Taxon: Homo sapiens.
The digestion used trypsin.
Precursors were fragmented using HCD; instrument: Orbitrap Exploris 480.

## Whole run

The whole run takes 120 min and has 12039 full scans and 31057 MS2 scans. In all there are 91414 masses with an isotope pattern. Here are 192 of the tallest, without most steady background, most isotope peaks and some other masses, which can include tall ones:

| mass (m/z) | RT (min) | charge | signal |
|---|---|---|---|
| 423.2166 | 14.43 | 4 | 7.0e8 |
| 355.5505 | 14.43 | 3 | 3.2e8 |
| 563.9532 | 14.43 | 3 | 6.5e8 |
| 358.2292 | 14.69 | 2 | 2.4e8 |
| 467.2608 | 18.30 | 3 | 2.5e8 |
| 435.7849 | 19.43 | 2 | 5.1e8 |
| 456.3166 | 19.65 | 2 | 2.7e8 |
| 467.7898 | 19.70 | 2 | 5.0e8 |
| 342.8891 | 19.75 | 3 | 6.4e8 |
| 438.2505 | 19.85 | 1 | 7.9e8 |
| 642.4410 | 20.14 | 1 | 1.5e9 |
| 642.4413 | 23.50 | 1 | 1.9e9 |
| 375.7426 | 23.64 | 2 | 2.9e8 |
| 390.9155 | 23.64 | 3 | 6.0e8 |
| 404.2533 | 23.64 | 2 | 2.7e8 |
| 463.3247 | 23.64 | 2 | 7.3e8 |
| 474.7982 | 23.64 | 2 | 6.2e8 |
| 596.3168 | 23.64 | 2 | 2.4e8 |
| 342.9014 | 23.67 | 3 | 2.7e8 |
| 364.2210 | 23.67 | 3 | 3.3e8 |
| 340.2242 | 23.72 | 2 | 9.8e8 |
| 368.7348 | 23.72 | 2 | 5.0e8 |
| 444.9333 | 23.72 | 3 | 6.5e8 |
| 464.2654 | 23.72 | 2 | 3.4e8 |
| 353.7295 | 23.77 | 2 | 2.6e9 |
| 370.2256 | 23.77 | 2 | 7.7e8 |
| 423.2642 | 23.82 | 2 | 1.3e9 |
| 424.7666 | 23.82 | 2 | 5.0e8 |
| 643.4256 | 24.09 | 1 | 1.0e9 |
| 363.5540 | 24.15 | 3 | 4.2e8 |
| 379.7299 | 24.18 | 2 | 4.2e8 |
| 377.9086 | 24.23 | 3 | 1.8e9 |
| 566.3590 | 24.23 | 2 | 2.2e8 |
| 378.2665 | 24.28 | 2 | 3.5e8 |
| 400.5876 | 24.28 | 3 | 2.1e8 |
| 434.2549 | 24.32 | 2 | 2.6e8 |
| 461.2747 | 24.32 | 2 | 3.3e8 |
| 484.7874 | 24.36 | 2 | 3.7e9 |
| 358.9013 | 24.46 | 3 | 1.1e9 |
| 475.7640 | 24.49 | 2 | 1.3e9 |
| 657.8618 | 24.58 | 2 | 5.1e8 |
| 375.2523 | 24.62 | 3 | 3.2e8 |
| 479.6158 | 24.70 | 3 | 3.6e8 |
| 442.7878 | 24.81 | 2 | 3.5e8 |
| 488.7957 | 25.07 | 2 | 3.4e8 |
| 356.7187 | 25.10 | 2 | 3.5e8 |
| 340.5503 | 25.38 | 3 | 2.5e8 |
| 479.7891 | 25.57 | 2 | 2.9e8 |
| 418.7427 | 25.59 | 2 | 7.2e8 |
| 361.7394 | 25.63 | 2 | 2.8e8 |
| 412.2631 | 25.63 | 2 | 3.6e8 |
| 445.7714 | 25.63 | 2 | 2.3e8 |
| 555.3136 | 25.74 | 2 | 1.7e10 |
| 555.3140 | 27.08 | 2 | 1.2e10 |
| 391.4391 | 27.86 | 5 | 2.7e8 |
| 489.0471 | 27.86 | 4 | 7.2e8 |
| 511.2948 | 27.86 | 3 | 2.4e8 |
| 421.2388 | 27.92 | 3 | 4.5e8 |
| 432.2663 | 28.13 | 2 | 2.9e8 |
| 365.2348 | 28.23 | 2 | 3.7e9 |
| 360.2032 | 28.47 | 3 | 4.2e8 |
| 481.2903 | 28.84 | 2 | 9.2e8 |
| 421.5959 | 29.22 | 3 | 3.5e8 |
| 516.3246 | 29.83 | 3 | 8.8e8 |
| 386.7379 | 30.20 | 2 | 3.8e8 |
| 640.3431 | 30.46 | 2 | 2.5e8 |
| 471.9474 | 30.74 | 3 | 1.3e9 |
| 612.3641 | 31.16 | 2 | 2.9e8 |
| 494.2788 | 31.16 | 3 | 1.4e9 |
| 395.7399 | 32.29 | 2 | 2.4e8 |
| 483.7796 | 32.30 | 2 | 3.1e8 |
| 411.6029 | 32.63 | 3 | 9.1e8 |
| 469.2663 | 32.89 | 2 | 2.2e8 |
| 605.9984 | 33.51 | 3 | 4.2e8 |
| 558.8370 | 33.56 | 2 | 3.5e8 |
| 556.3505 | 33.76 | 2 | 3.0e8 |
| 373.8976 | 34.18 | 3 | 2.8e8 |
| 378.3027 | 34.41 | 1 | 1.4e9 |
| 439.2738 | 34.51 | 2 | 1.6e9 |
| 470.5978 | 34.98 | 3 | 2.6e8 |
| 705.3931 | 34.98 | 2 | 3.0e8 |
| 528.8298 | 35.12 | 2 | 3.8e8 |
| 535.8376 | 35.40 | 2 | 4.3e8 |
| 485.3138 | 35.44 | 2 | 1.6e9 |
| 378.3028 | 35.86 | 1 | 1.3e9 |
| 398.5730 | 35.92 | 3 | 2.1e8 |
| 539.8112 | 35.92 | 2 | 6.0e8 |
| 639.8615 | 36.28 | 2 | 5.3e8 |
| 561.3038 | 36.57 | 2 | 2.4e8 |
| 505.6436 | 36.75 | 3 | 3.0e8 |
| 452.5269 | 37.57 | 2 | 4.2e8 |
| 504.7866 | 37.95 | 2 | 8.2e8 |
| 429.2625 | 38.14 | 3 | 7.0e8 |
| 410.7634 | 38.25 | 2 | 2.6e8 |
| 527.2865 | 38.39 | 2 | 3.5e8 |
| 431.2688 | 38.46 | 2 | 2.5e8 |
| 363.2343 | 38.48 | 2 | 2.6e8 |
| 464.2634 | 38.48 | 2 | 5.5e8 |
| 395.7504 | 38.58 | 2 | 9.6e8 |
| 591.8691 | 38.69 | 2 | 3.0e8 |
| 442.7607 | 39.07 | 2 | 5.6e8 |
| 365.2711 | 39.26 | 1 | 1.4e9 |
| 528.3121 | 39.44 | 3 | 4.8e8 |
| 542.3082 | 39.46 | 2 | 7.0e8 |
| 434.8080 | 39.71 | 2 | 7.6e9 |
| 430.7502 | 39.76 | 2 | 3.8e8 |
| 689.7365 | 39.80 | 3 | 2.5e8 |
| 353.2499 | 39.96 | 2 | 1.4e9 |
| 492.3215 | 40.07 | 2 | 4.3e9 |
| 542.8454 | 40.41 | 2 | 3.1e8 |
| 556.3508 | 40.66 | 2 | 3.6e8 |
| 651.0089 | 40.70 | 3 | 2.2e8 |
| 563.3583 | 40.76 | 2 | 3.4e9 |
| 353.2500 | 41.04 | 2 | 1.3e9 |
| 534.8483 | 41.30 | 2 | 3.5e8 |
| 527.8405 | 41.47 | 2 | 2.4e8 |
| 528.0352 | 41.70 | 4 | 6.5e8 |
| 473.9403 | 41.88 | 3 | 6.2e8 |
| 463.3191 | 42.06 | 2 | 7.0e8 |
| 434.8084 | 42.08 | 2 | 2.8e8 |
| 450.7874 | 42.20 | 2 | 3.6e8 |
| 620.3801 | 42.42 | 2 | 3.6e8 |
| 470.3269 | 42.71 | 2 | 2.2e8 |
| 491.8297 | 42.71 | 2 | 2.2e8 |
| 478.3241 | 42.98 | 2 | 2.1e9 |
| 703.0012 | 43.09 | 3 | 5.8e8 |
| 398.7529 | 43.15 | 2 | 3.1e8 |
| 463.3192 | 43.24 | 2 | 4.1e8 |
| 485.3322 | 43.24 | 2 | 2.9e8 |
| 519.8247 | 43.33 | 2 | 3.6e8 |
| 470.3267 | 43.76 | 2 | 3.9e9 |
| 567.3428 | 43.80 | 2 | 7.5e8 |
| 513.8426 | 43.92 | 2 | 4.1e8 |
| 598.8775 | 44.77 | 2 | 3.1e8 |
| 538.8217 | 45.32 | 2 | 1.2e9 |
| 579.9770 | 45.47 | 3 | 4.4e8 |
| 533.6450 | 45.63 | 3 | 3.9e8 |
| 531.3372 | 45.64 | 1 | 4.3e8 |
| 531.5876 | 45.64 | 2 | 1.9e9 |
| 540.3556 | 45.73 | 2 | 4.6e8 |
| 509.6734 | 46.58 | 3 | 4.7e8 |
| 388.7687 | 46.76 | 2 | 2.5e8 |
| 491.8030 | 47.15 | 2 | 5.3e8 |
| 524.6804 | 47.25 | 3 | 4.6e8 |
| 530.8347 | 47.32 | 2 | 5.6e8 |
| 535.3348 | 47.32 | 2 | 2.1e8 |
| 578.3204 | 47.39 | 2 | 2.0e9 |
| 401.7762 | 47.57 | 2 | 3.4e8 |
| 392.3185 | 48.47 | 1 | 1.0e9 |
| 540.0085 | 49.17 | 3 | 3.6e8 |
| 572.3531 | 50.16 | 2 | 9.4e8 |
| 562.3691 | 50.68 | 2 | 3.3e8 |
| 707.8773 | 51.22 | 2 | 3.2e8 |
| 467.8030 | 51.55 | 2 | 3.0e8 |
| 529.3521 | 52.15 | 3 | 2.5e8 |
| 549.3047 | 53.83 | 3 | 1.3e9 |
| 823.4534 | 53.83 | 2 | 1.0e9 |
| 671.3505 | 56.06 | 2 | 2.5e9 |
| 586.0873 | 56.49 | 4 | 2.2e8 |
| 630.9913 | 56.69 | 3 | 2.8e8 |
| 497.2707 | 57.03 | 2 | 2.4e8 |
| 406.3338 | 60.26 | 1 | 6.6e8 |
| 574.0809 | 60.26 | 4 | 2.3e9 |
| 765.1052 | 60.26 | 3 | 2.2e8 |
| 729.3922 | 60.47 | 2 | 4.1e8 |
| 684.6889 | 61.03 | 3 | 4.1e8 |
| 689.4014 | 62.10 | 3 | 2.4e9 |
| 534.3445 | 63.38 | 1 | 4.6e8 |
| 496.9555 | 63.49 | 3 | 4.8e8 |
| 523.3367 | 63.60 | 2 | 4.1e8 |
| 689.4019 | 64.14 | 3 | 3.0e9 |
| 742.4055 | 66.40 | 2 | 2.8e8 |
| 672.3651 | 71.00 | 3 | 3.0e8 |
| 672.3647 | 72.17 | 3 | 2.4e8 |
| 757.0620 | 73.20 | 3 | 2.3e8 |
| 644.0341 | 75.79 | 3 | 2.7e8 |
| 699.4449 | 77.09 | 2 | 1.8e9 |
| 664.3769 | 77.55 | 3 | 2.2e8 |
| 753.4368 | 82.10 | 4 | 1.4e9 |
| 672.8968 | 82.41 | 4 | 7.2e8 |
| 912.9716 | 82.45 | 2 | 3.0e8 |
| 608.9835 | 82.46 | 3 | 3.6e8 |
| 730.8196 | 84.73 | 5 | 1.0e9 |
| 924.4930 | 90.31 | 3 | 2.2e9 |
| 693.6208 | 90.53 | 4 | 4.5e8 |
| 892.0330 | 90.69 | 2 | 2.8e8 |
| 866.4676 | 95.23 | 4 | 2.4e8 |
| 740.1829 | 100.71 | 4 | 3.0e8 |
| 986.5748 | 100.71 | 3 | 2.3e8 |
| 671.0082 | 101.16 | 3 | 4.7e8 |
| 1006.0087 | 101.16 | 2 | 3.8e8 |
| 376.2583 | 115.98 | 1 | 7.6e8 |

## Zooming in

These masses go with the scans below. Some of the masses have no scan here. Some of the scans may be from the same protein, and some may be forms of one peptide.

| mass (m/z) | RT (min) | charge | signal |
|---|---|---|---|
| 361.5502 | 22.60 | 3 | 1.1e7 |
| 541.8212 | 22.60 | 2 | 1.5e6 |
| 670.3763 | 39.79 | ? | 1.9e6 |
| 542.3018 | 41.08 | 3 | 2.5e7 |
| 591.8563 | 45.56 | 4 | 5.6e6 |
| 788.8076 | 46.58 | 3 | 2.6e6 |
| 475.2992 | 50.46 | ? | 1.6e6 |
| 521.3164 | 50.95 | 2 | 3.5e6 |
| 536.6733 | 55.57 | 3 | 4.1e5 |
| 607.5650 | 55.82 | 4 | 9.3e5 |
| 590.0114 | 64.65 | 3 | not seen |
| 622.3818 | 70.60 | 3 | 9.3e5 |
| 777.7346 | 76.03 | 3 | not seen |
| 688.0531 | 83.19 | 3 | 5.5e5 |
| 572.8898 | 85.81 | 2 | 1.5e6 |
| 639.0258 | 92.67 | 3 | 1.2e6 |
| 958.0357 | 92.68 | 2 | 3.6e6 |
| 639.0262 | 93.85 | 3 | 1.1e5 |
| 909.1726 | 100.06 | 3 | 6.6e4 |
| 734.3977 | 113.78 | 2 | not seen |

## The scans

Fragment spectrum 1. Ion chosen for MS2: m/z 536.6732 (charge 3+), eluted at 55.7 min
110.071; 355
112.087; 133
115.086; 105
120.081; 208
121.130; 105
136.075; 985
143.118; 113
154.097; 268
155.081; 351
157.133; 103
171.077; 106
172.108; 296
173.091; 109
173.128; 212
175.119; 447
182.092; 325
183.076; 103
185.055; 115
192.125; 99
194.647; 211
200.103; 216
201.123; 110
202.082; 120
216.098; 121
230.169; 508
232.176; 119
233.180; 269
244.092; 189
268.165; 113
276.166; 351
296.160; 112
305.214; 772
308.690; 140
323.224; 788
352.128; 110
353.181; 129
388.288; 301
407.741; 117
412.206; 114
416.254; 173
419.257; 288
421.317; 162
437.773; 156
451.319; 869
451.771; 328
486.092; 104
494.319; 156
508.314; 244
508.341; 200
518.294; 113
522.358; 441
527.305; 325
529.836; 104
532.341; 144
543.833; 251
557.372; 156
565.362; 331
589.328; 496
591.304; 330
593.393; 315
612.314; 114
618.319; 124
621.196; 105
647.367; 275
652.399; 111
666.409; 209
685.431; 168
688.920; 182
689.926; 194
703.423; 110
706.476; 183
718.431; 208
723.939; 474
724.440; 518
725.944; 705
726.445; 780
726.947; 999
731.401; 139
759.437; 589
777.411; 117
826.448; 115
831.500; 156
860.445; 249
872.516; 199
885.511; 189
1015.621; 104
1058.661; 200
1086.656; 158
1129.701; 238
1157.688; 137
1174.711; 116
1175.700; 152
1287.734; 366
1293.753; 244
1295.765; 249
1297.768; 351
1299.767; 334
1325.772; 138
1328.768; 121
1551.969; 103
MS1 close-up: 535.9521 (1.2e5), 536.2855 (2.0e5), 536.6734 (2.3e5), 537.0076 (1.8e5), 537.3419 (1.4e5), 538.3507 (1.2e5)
Fragment annotation: y1 +K(+304.21) 451.319 | y2 +A 522.358 | y3 +A 593.393 | y4 +L 706.476 | b4 831.500 | b4 2+ 416.254 | b5 2+ +A 451.771 | b6 +L 1015.621 | b6 2+ 508.314 | b7 +A 1086.656 | b7 2+ 543.833 | b8 +A 1157.688 | b2-NH3 557.372 | b3-NH3 685.431 | b4-NH3 2+ 407.741 | b5-NH3 885.511 | a7 1058.661 | a8 1129.701 | Imm-R-NH3 112.087 | tag ion 305.214
Top hit: (+304.21)-RLQEALAAK(+304.21)
Posterior probability: 0.95

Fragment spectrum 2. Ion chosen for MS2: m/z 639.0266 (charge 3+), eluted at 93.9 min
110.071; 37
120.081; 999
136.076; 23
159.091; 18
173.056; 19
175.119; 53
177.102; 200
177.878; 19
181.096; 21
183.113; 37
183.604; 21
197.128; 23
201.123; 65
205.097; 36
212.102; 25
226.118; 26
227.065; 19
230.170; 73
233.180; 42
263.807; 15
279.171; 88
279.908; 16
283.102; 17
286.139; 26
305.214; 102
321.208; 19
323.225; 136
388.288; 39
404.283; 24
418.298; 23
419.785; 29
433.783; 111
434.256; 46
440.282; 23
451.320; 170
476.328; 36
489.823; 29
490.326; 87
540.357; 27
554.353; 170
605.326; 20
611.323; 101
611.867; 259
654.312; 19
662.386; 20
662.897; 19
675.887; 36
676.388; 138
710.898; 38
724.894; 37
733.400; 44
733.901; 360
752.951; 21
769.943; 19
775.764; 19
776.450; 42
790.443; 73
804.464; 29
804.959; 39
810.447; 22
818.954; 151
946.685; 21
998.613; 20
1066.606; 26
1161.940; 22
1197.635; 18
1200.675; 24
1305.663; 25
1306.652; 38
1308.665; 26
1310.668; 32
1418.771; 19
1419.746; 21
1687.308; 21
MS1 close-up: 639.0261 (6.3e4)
Fragment annotation: y2 +FL 279.171 | b1 +(+304.21)-E 434.256 | b2 2+ +K(+304.21) 433.783 | b3 2+ +L 490.326 | b4 2+ +Q 554.353 | b5 2+ +D 611.867 | b6 2+ +E 676.388 | b7 2+ +D 733.901 | b8 2+ +L 790.443 | b9 2+ +G 818.954 | b7-H2O 2+ 724.894 | b9-NH3 2+ 810.447 | internal GF-CO 177.102 | internal GF 205.097 | internal DLG 286.139 | Imm-F 120.081 | tag ion 305.214
Top hit: (+304.21)-EK(+304.21)LQDEDLGFL
Posterior probability: 0.99

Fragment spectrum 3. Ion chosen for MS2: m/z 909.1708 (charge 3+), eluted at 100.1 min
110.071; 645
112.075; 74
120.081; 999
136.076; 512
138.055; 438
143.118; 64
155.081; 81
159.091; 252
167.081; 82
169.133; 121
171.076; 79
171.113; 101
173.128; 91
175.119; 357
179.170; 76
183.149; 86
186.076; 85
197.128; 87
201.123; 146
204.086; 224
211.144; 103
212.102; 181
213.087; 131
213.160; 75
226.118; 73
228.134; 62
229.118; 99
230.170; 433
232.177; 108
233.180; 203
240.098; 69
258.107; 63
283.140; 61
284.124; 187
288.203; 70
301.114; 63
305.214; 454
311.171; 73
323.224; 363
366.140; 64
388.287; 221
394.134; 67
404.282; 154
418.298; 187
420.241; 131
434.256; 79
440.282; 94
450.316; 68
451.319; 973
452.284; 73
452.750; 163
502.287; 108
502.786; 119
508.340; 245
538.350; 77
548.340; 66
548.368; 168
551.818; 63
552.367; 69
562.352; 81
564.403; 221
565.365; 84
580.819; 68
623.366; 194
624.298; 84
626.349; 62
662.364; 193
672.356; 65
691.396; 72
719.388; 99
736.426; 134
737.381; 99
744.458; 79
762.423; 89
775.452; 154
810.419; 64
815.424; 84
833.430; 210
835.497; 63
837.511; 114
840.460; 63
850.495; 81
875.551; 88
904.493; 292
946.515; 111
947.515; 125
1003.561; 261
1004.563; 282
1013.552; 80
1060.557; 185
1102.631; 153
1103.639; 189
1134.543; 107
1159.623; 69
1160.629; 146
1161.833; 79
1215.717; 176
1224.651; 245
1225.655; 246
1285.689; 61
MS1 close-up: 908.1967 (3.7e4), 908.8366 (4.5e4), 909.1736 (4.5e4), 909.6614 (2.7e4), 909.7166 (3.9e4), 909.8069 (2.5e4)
Fragment annotation: y1 +K(+304.21) 451.319 | y2 +G 508.340 | y3 +N(+0.98) 623.366 | y5 +NI 850.495 | y6 +Y 1013.552 | y8 +PN 1224.651 | b1 +(+304.21)-D 420.241 | b3 +LE 662.364 | b4 +I 775.452 | b5 +E 904.493 | b6 +V 1003.561 | b7 +V 1102.631 | b8 +L 1215.717 | Imm-H 110.071 | Imm-F 120.081 | Imm-Y 136.076 | tag ion 305.214 | b6 13C 1004.563 | b7 13C 1103.639 | y8 13C 1225.655
Top hit: (+304.21)-DLEIEVVLFHPNYNIN(+0.98)GK(+304.21) with an M+2 precursor
Posterior probability: 0.90

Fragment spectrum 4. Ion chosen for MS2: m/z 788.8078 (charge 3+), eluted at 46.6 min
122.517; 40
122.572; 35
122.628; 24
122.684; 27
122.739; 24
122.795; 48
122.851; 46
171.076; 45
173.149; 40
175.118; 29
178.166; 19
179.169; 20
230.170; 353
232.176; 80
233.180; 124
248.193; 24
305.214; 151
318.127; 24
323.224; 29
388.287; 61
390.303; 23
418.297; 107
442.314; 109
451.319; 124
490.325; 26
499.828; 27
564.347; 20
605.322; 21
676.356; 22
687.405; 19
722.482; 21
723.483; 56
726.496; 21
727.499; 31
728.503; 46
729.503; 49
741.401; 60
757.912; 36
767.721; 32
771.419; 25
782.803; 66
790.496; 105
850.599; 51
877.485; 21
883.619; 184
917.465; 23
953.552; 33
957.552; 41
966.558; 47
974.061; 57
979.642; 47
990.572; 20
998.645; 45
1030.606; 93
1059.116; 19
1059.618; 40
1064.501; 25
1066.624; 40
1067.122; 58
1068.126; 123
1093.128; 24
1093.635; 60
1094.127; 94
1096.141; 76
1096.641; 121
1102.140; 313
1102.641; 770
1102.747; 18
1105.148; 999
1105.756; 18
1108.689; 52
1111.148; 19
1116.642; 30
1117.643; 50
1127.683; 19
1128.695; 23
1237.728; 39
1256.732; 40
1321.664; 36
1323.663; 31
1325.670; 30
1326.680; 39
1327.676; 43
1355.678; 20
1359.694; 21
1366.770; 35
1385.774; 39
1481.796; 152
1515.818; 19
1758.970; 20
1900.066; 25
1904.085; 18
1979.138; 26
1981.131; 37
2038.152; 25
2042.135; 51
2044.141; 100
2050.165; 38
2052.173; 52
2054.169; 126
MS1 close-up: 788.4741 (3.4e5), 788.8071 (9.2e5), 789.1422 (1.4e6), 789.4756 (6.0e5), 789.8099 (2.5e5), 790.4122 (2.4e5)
Fragment annotation: y1 +K(+304.21) 451.319 | y2 +K(+304.21) 883.619 | y2 2+ 442.314 | y3 +D 998.645 | y3 2+ 499.828 | y4 +E 1127.683 | y4 2+ 564.347 | y5 +E 1256.732 | y6 +E 1385.774 | y7 2+ +E 757.912 | y8 2+ +K(+304.21) 974.061 | b1 +(+304.21)-L 418.297 | b2 +K(+304.21) 850.599 | b3 +E 979.642 | b3 2+ 490.325 | b4 +E 1108.689 | b5 +E 1237.728 | b6 +E 1366.770 | b7 +D 1481.796 | b7 2+ 741.401 | b8 2+ +K(+304.21) 957.552 | a1 390.303 | precursor-H2O 3+ 782.803 | tag ion 305.214 | y4 13C 1128.695
Top hit: (+304.21)-LK(+304.21)EEEEDK(+304.21)K(+304.21)
Posterior probability: 0.99

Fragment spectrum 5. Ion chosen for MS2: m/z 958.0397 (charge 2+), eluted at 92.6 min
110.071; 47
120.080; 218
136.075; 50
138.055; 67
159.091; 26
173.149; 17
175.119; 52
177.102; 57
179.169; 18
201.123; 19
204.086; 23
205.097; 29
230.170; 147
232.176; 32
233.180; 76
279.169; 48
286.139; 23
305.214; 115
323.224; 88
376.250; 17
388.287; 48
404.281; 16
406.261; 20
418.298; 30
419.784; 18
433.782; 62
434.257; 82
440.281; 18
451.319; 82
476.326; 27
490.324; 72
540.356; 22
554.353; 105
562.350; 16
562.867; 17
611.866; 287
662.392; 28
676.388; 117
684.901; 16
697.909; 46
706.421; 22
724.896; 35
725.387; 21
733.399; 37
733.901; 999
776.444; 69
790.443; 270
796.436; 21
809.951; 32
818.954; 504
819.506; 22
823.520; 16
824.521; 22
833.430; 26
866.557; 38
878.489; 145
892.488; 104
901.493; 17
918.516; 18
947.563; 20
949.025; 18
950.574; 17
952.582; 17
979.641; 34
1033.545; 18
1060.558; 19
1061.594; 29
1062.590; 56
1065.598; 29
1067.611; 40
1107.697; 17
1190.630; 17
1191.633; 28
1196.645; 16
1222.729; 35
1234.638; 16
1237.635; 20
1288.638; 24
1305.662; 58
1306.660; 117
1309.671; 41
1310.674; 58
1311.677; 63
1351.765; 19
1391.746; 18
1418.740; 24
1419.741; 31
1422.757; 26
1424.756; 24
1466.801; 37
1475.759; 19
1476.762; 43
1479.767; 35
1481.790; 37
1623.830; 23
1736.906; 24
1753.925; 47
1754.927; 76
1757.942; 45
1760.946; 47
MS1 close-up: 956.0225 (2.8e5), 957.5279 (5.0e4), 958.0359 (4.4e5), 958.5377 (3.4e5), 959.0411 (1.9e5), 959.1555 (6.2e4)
Same neutral mass as scan 2, in a different charge state. The peaks in common include scan 2's b1, b5 2+, b6 2+, b7 2+, b8 2+, b9 2+ and y2.
Fragment annotation: y2 +FL 279.169 | b1 +(+304.21)-E 434.257 | b2 +K(+304.21) 866.557 | b3 +L 979.641 | b4 +Q 1107.697 | b5 +D 1222.729 | b5 2+ 611.866 | b6 +E 1351.765 | b6 2+ 676.388 | b7 +D 1466.801 | b7 2+ 733.901 | b8 2+ +L 790.443 | b9 2+ +G 818.954 | b10 2+ +F 892.488 | b7-H2O 2+ 724.896 | b7-NH3 2+ 725.387 | b9-H2O 2+ 809.951 | a1 406.261 | precursor-H2O 2+ 949.025 | internal GF-CO 177.102 | internal GF 205.097 | internal DLG 286.139 | Imm-F 120.080 | tag ion 305.214
Top hit: (+304.21)-EK(+304.21)LQDEDLGFL
Posterior probability: 0.99

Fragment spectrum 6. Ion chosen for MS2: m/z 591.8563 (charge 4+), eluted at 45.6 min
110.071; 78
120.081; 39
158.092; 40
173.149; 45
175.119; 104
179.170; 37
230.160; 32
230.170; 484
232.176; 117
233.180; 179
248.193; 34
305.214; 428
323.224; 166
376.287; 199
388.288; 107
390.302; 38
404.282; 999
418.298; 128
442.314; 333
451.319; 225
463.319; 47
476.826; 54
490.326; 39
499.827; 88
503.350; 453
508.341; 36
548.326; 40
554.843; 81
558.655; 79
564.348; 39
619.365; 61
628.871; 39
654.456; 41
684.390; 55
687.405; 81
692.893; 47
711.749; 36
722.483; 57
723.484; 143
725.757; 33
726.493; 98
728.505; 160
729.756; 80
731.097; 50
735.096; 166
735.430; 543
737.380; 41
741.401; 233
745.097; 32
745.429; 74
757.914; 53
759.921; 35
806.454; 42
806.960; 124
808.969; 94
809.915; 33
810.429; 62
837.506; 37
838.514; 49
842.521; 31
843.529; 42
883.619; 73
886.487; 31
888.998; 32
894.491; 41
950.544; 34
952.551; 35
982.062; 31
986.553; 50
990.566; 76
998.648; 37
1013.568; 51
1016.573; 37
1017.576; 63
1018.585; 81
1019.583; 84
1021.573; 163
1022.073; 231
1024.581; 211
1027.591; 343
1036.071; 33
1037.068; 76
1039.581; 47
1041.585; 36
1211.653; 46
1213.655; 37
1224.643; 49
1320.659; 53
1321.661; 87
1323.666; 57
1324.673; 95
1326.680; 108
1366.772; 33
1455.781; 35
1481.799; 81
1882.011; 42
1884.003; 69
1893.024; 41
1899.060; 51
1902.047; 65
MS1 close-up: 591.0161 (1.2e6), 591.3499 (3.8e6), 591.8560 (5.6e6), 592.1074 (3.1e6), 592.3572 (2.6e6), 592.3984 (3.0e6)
Same neutral mass as scan 4, in a different charge state. Recurring here: scan 4's b7 2+, y1, y2, y2 2+, y3, y3 2+, y4 2+ and y7 2+.
Fragment annotation: y1 +K(+304.21) 451.319 | y2 +K(+304.21) 883.619 | y2 2+ 442.314 | y3 +D 998.648 | y3 2+ 499.827 | y4 2+ +E 564.348 | y5 2+ +E 628.871 | y7 2+ +EE 757.914 | b1 +(+304.21)-L 418.298 | b3 2+ +K(+304.21)E 490.326 | b4 2+ +E 554.843 | b5 2+ +E 619.365 | b6 +E 1366.772 | b7 +D 1481.799 | b7 2+ 741.401 | y6-H2O 2+ 684.390 | a1 390.302 | tag ion 305.214
Top hit: (+304.21)-LK(+304.21)EEEEDK(+304.21)K(+304.21)
Posterior probability: 0.99

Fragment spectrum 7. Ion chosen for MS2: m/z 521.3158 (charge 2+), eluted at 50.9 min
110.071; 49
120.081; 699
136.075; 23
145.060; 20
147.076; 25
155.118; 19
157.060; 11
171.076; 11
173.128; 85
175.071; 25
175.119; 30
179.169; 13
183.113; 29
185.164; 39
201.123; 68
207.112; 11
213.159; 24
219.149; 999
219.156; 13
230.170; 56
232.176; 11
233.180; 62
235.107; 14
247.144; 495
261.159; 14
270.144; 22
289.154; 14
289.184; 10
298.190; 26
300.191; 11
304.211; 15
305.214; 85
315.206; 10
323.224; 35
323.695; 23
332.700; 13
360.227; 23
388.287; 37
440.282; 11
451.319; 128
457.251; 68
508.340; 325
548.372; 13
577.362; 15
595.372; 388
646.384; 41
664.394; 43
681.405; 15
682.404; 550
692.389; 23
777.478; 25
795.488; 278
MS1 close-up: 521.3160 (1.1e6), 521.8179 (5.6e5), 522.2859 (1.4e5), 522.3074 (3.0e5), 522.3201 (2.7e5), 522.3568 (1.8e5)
Fragment annotation: y1 +K(+304.21) 451.319 | y2 +G 508.340 | y3 +S 595.372 | y4 +S 682.404 | y5 +L 795.488 | b2 +FV 247.144 | b3 +L 360.227 | y3-H2O 577.362 | y4-H2O 664.394 | y4-H2O 2+ 332.700 | y5-H2O 777.478 | a2 219.149 | internal SG 145.060 | internal SS-CO 147.076 | internal SS-H2O 157.060 | internal LS-CO 173.128 | internal SS 175.071 | internal LS-H2O 183.113 | internal VL-CO 185.164 | internal LS 201.123 | internal VL 213.159 | internal VLS 300.191 | Imm-F 120.081 | tag ion 305.214
Top hit: FVLSSGK(+304.21)
Posterior probability: 0.98

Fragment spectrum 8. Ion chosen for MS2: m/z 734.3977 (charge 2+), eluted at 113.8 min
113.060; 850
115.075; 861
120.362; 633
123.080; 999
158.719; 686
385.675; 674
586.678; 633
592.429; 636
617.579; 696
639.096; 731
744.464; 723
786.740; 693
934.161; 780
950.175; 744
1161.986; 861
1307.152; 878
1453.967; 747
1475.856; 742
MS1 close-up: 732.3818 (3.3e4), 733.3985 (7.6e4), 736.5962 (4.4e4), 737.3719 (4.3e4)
Fragment annotation: none
Top hit: unknown

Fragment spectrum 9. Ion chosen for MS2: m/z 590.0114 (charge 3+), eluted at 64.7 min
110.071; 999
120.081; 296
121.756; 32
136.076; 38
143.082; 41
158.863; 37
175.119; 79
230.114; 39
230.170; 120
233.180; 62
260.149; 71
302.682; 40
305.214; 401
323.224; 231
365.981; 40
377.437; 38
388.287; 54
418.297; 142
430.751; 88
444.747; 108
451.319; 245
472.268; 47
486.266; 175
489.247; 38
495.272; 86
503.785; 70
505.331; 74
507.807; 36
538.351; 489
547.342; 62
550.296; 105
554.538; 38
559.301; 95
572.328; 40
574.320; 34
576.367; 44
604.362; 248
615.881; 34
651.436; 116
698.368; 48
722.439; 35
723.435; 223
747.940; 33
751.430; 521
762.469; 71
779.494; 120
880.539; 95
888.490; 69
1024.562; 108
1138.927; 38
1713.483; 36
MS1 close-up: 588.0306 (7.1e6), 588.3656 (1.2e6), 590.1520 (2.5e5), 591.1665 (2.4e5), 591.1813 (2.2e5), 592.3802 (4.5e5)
Fragment annotation: y1 +K(+304.21) 451.319 | y2 +S 538.351 | y3 +I 651.436 | y4 +Q 779.494 | y5 +T 880.539 | b1 +(+304.21)-L 418.297 | b2 +E 547.342 | b3 +G 604.362 | b4 +F 751.430 | b5 +H 888.490 | b5 2+ 444.747 | b6 2+ +T 495.272 | b7 2+ +Q 559.301 | y4-NH3 762.469 | y7-NH3 2+ 574.320 | b6-H2O 2+ 486.266 | b7-H2O 2+ 550.296 | a3 576.367 | a4 723.435 | internal TQ 230.114 | Imm-H 110.071 | Imm-F 120.081 | tag ion 305.214
Top hit: (+304.21)-LEGFHTQISK(+304.21)
Posterior probability: 0.99

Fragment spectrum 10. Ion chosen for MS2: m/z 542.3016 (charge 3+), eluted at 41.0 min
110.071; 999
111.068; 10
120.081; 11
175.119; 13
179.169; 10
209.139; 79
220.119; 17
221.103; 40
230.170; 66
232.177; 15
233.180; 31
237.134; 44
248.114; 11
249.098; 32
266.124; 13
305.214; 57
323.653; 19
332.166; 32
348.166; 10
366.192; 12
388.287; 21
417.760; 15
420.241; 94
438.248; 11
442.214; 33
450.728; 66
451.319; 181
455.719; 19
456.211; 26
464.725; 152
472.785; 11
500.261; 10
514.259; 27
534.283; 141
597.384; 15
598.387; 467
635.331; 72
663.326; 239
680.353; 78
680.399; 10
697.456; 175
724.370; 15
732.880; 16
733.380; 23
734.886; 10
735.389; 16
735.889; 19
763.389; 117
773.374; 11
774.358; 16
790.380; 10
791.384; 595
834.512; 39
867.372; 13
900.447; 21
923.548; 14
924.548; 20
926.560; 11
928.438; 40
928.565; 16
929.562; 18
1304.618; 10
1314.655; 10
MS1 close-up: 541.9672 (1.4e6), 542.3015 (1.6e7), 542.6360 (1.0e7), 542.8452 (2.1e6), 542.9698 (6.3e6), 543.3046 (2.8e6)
Fragment annotation: y1 +K(+304.21) 451.319 | y2 +F 598.387 | y3 +V 697.456 | y4 +H 834.512 | y4 2+ 417.760 | b1 +(+304.21)-D 420.241 | b2 +N 534.283 | b3 +E 663.326 | b4 +Q 791.384 | b5 +H 928.438 | b5 2+ 464.725 | b6 2+ +V 514.259 | b4-H2O 773.374 | b4-NH3 774.358 | b5-H2O 2+ 455.719 | b5-NH3 2+ 456.211 | a3 635.331 | a4 763.389 | a5 900.447 | internal HV-CO 209.139 | internal HV 237.134 | internal QH 266.124 | Imm-H 110.071 | Imm-F 120.081 | tag ion 305.214
Top hit: (+304.21)-DNEQHVFK(+304.21)
Posterior probability: 0.99

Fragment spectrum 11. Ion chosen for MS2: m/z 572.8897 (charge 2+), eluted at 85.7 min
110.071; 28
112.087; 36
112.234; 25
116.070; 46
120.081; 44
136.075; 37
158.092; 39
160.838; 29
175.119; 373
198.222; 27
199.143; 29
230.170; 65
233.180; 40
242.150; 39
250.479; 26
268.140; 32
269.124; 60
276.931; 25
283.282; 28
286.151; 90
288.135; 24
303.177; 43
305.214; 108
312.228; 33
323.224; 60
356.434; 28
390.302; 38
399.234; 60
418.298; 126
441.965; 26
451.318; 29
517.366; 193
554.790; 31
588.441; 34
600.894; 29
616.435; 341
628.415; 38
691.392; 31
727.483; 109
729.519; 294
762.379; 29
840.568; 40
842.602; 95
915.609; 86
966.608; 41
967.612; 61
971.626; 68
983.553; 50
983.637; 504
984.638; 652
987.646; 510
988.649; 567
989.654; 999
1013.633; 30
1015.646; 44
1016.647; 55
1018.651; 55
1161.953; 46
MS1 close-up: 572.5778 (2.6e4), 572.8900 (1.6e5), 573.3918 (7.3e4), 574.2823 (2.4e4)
Fragment annotation: y1 +R 175.119 | y2 +Q 303.177 | y5 +VLL 628.415 | y6 +V 727.483 | b1 +(+304.21)-I 418.298 | b2 +V 517.366 | b3 +V 616.435 | b4 +L 729.519 | b5 +L 842.602 | y1-NH3 158.092 | y2-NH3 286.151 | y3-NH3 399.234 | a1 390.302 | a3 588.441 | internal VVL 312.228 | Imm-R-NH3 112.087 | tag ion 305.214
Top hit: (+304.21)-IVVLLQR
Posterior probability: 0.85

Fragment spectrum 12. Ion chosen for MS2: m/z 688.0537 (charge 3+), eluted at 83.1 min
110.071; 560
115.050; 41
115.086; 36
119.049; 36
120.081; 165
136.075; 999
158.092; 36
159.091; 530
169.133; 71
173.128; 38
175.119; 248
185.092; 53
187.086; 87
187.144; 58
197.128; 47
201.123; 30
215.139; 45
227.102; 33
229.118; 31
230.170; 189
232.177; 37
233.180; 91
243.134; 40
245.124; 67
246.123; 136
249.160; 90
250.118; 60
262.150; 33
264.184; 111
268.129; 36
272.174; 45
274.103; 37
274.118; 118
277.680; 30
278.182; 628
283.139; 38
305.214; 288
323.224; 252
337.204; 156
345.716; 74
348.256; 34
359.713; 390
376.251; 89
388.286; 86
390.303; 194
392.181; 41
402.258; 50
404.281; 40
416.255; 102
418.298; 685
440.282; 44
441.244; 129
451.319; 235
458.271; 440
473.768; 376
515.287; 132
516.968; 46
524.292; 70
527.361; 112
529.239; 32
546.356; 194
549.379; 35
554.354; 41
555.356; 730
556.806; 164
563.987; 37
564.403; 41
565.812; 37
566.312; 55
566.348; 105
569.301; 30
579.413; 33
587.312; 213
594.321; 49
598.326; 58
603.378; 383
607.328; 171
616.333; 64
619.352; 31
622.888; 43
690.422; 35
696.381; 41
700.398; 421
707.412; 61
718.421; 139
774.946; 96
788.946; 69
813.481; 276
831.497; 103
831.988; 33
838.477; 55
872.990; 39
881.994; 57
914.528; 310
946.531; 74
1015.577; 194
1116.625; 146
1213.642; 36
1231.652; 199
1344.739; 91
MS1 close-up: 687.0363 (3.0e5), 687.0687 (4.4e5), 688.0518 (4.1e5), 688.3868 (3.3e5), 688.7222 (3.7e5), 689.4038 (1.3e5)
Fragment annotation: y1 +R 175.119 | y2 +S 262.150 | y4 +PV 458.271 | y5 +E 587.312 | y6 +I 700.398 | y7 +L 813.481 | y8 +T 914.528 | y9 +T 1015.577 | y10 +T 1116.625 | y11 +D 1231.652 | y11 2+ 616.333 | y12 +L 1344.739 | b1 +(+304.21)-I 418.298 | b2 +H 555.356 | b2 2+ 278.182 | b3 +Y 718.421 | b3 2+ 359.713 | b4 +L 831.497 | b4 2+ 416.255 | b5 +D 946.531 | b5 2+ 473.768 | b6 2+ +T 524.292 | y1-NH3 158.092 | y2-NH3 245.124 | y4-NH3 441.244 | y5-H2O 569.301 | y11-H2O 1213.642 | y11-H2O 2+ 607.328 | b6-H2O 2+ 515.287 | b7-H2O 2+ 565.812 | a1 390.303 | a2 527.361 | a3 690.422 | internal PV-CO 169.133 | internal TL-CO 187.144 | internal PV 197.128 | internal LD-CO 201.123 | internal TL 215.139 | internal EP 227.102 | internal LD 229.118 | internal IE 243.134 | internal YLD 392.181 | internal HYLD 529.239 | Imm-H 110.071 | Imm-Y 136.075 | tag ion 305.214
Top hit: (+304.21)-IHYLDTTTLIEPVSR
Posterior probability: 0.99

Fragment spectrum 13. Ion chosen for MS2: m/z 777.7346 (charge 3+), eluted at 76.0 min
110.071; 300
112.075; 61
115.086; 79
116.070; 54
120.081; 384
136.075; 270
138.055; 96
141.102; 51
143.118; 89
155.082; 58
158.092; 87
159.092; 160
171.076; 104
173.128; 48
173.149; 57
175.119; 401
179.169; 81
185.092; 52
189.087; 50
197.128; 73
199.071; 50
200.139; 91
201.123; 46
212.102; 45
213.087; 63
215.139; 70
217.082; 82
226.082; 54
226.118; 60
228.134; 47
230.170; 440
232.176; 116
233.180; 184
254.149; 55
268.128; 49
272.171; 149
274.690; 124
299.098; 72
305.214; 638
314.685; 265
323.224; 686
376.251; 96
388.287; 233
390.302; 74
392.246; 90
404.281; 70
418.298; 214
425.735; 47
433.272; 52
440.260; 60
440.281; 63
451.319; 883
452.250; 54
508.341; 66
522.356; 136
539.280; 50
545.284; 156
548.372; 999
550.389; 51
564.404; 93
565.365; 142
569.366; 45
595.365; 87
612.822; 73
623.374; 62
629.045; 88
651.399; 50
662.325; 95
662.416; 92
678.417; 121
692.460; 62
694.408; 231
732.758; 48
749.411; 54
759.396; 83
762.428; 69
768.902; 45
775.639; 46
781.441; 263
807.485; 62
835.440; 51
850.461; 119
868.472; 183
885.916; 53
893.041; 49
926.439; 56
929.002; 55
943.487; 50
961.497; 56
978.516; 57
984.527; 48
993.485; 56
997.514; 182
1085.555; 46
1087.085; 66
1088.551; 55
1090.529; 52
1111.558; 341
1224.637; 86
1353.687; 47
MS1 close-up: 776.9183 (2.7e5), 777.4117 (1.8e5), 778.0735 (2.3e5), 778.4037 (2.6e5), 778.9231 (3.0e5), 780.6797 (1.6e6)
Fragment annotation: y1 +K(+304.21) 451.319 | y2 +P 548.372 | y2 2+ 274.690 | y3 +N 662.416 | y6 +DSN 978.516 | b1 +(+304.21)-L 418.298 | b2 +F 565.365 | b3 +E 694.408 | b4 +S 781.441 | b5 +S 868.472 | b6 +E 997.514 | b7 +N 1111.558 | b8 +I 1224.637 | b9 +E 1353.687 | y6-NH3 961.497 | y7-NH3 1090.529 | b5-H2O 850.461 | a1 390.302 | Imm-F 120.081 | tag ion 305.214
Top hit: (+304.21)-LFESSENIEDSNNPK(+304.21)
Posterior probability: 0.99

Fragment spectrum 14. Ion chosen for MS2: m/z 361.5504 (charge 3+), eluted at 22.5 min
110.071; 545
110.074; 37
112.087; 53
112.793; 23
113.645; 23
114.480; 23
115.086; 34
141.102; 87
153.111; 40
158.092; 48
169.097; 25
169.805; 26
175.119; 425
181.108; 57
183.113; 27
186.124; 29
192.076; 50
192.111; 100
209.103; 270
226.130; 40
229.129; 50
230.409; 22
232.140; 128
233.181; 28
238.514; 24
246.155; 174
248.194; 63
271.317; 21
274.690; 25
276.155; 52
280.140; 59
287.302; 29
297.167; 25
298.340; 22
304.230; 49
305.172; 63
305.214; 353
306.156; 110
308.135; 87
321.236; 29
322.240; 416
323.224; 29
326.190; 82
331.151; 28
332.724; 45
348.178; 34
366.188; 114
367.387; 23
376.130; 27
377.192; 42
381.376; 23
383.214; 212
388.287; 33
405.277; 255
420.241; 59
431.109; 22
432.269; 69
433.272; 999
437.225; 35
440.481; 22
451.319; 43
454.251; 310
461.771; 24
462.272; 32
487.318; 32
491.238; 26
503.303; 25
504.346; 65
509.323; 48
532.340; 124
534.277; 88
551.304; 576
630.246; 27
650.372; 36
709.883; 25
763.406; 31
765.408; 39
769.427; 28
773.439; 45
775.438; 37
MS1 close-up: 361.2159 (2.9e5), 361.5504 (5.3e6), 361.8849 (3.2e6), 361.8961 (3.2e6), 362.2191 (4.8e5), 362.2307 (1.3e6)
Fragment annotation: y1 +R 175.119 | y2 +A 246.155 | y3 +H 383.214 | y3 2+ 192.111 | y4 +A 454.251 | y5 +P 551.304 | y5 2+ 276.155 | y6 +V 650.372 | b1 +(+304.21)-Q 433.272 | b2 +V 532.340 | y1-NH3 158.092 | y2-NH3 229.129 | y3-NH3 366.188 | y4-NH3 437.225 | y5-NH3 534.277 | a1 405.277 | a2 504.346 | internal PA-CO 141.102 | internal PA 169.097 | internal AH-CO 181.108 | internal AH 209.103 | internal AHA 280.140 | internal PAH 306.156 | internal PAHA 377.192 | Imm-H 110.071 | Imm-R-NH3 112.087 | tag ion 305.214
Top hit: (+304.21)-QVPAHAR
Posterior probability: 0.99

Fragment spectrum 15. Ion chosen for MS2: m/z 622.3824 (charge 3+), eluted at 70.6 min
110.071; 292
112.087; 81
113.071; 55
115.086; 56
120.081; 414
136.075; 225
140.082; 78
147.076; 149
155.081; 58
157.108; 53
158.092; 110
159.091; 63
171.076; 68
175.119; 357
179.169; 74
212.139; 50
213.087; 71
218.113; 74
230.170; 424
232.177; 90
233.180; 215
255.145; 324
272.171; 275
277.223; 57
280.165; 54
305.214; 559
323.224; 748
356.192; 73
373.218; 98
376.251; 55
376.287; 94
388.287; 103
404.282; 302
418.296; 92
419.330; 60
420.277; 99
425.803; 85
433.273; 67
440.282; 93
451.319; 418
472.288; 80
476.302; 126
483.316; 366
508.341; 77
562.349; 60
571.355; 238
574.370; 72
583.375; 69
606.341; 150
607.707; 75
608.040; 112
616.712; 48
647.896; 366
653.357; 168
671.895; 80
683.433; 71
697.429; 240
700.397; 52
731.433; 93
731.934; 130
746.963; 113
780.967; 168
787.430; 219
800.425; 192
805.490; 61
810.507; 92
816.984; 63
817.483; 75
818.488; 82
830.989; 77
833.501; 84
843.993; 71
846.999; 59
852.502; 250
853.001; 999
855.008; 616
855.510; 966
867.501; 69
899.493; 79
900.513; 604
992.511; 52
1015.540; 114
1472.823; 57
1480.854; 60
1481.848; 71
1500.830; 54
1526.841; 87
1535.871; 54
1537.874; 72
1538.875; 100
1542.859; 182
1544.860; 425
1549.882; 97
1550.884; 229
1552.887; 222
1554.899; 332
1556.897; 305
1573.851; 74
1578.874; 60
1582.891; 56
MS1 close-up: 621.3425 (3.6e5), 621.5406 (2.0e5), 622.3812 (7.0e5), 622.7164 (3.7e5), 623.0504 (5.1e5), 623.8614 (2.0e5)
Fragment annotation: none
Top hit: unidentified

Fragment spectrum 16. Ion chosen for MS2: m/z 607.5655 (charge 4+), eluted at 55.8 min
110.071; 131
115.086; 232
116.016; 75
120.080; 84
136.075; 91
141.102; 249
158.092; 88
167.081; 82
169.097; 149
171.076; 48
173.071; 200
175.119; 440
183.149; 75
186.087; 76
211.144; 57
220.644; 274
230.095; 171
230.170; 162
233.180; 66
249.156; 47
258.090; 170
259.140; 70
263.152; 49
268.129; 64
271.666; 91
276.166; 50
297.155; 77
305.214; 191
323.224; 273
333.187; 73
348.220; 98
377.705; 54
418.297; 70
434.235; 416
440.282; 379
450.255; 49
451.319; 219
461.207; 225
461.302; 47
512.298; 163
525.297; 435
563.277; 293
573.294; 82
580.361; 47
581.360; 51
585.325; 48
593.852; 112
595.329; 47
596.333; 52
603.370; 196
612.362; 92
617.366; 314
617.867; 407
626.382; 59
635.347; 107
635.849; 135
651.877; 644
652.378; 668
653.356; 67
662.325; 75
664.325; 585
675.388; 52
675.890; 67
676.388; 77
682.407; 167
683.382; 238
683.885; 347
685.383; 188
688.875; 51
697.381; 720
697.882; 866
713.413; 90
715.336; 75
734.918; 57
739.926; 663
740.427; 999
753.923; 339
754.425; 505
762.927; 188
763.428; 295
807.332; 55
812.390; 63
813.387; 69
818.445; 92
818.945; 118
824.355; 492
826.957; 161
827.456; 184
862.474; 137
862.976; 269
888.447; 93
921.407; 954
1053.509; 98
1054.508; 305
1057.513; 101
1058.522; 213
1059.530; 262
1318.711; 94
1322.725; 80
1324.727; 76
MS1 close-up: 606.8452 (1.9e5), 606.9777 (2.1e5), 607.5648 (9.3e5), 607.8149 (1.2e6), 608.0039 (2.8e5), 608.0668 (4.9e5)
Fragment annotation: y1 +R 175.119 | y2 +T 276.166 | y4 +GT 434.235 | y5 +E 563.277 | y6 +T 664.325 | y7 +C(+57.02) 824.355 | y8 +P 921.407 | y8 2+ 461.207 | b2 +(+304.21)-YG 525.297 | b3 +Q 653.356 | b6 2+ +TIR 512.298 | b8 2+ +PI 617.366 | b9 2+ +C(+57.02) 697.381 | b10 2+ +L 753.923 | y1-NH3 158.092 | y2-NH3 259.140 | y7-NH3 807.332 | b3-H2O 635.347 | b9-NH3 2+ 688.875 | a1 440.282 | Imm-Y 136.075 | tag ion 305.214 | b8 2+ 13C 617.867 | b9 2+ 13C 697.882 | b10 2+ 13C 754.425
Top hit: (+304.21)-YGQTIRPIC(+57.02)LPC(+57.02)TEGTTR
Posterior probability: 0.99

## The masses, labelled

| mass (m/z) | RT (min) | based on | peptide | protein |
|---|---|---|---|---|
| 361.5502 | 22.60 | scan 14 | (+304.21)-QVPAHAR | CFB |
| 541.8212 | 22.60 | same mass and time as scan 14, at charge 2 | (+304.21)-QVPAHAR | CFB |
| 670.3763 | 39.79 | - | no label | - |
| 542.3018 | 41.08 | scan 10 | (+304.21)-DNEQHVFK(+304.21) | CFB |
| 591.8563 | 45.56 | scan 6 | (+304.21)-LK(+304.21)EEEEDK(+304.21)K(+304.21) | CALR |
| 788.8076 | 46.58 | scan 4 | (+304.21)-LK(+304.21)EEEEDK(+304.21)K(+304.21) | CALR |
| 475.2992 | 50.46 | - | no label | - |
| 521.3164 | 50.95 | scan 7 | FVLSSGK(+304.21) | CALR |
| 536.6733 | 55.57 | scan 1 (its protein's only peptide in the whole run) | (+304.21)-RLQEALAAK(+304.21) | GOLGA3 (rests on one peptide) |
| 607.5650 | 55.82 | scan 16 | (+304.21)-YGQTIRPIC(+57.02)LPC(+57.02)TEGTTR | CFB |
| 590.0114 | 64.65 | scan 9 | (+304.21)-LEGFHTQISK(+304.21) | PSME1 |
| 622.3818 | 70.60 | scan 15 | no label | - |
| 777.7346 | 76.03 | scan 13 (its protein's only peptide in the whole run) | (+304.21)-LFESSENIEDSNNPK(+304.21) | EVI2B (rests on one peptide) |
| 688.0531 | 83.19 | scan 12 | (+304.21)-IHYLDTTTLIEPVSR | CRK |
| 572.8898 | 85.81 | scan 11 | (+304.21)-IVVLLQR | PSME1 |
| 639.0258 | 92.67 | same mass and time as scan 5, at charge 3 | (+304.21)-EK(+304.21)LQDEDLGFL | CFB |
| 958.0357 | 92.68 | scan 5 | (+304.21)-EK(+304.21)LQDEDLGFL | CFB |
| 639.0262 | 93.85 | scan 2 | (+304.21)-EK(+304.21)LQDEDLGFL | CFB |
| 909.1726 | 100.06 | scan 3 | (+304.21)-DLEIEVVLFHPNYNIN(+0.98)GK(+304.21) with an M+2 precursor | CFB |
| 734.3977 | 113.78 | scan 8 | no label | - |

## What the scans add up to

- Scans 2, 3, 5, 10, 14 and 16: 5 peptides of Complement factor B (CFB, P00751). These scans cover residues 447-454, 547-564, 588-605, 733-739 and 754-764 of its 764 residues.
- Scans 4, 6 and 7: 2 peptides of Calreticulin (CALR, P27797). These scans cover residues 49-55 and 367-375 of its 417 residues.
- Scans 9 and 11: 2 peptides of Proteasome activator complex subunit 1 (PSME1, Q06323). These scans cover residues 110-116 and 167-176 of its 249 residues.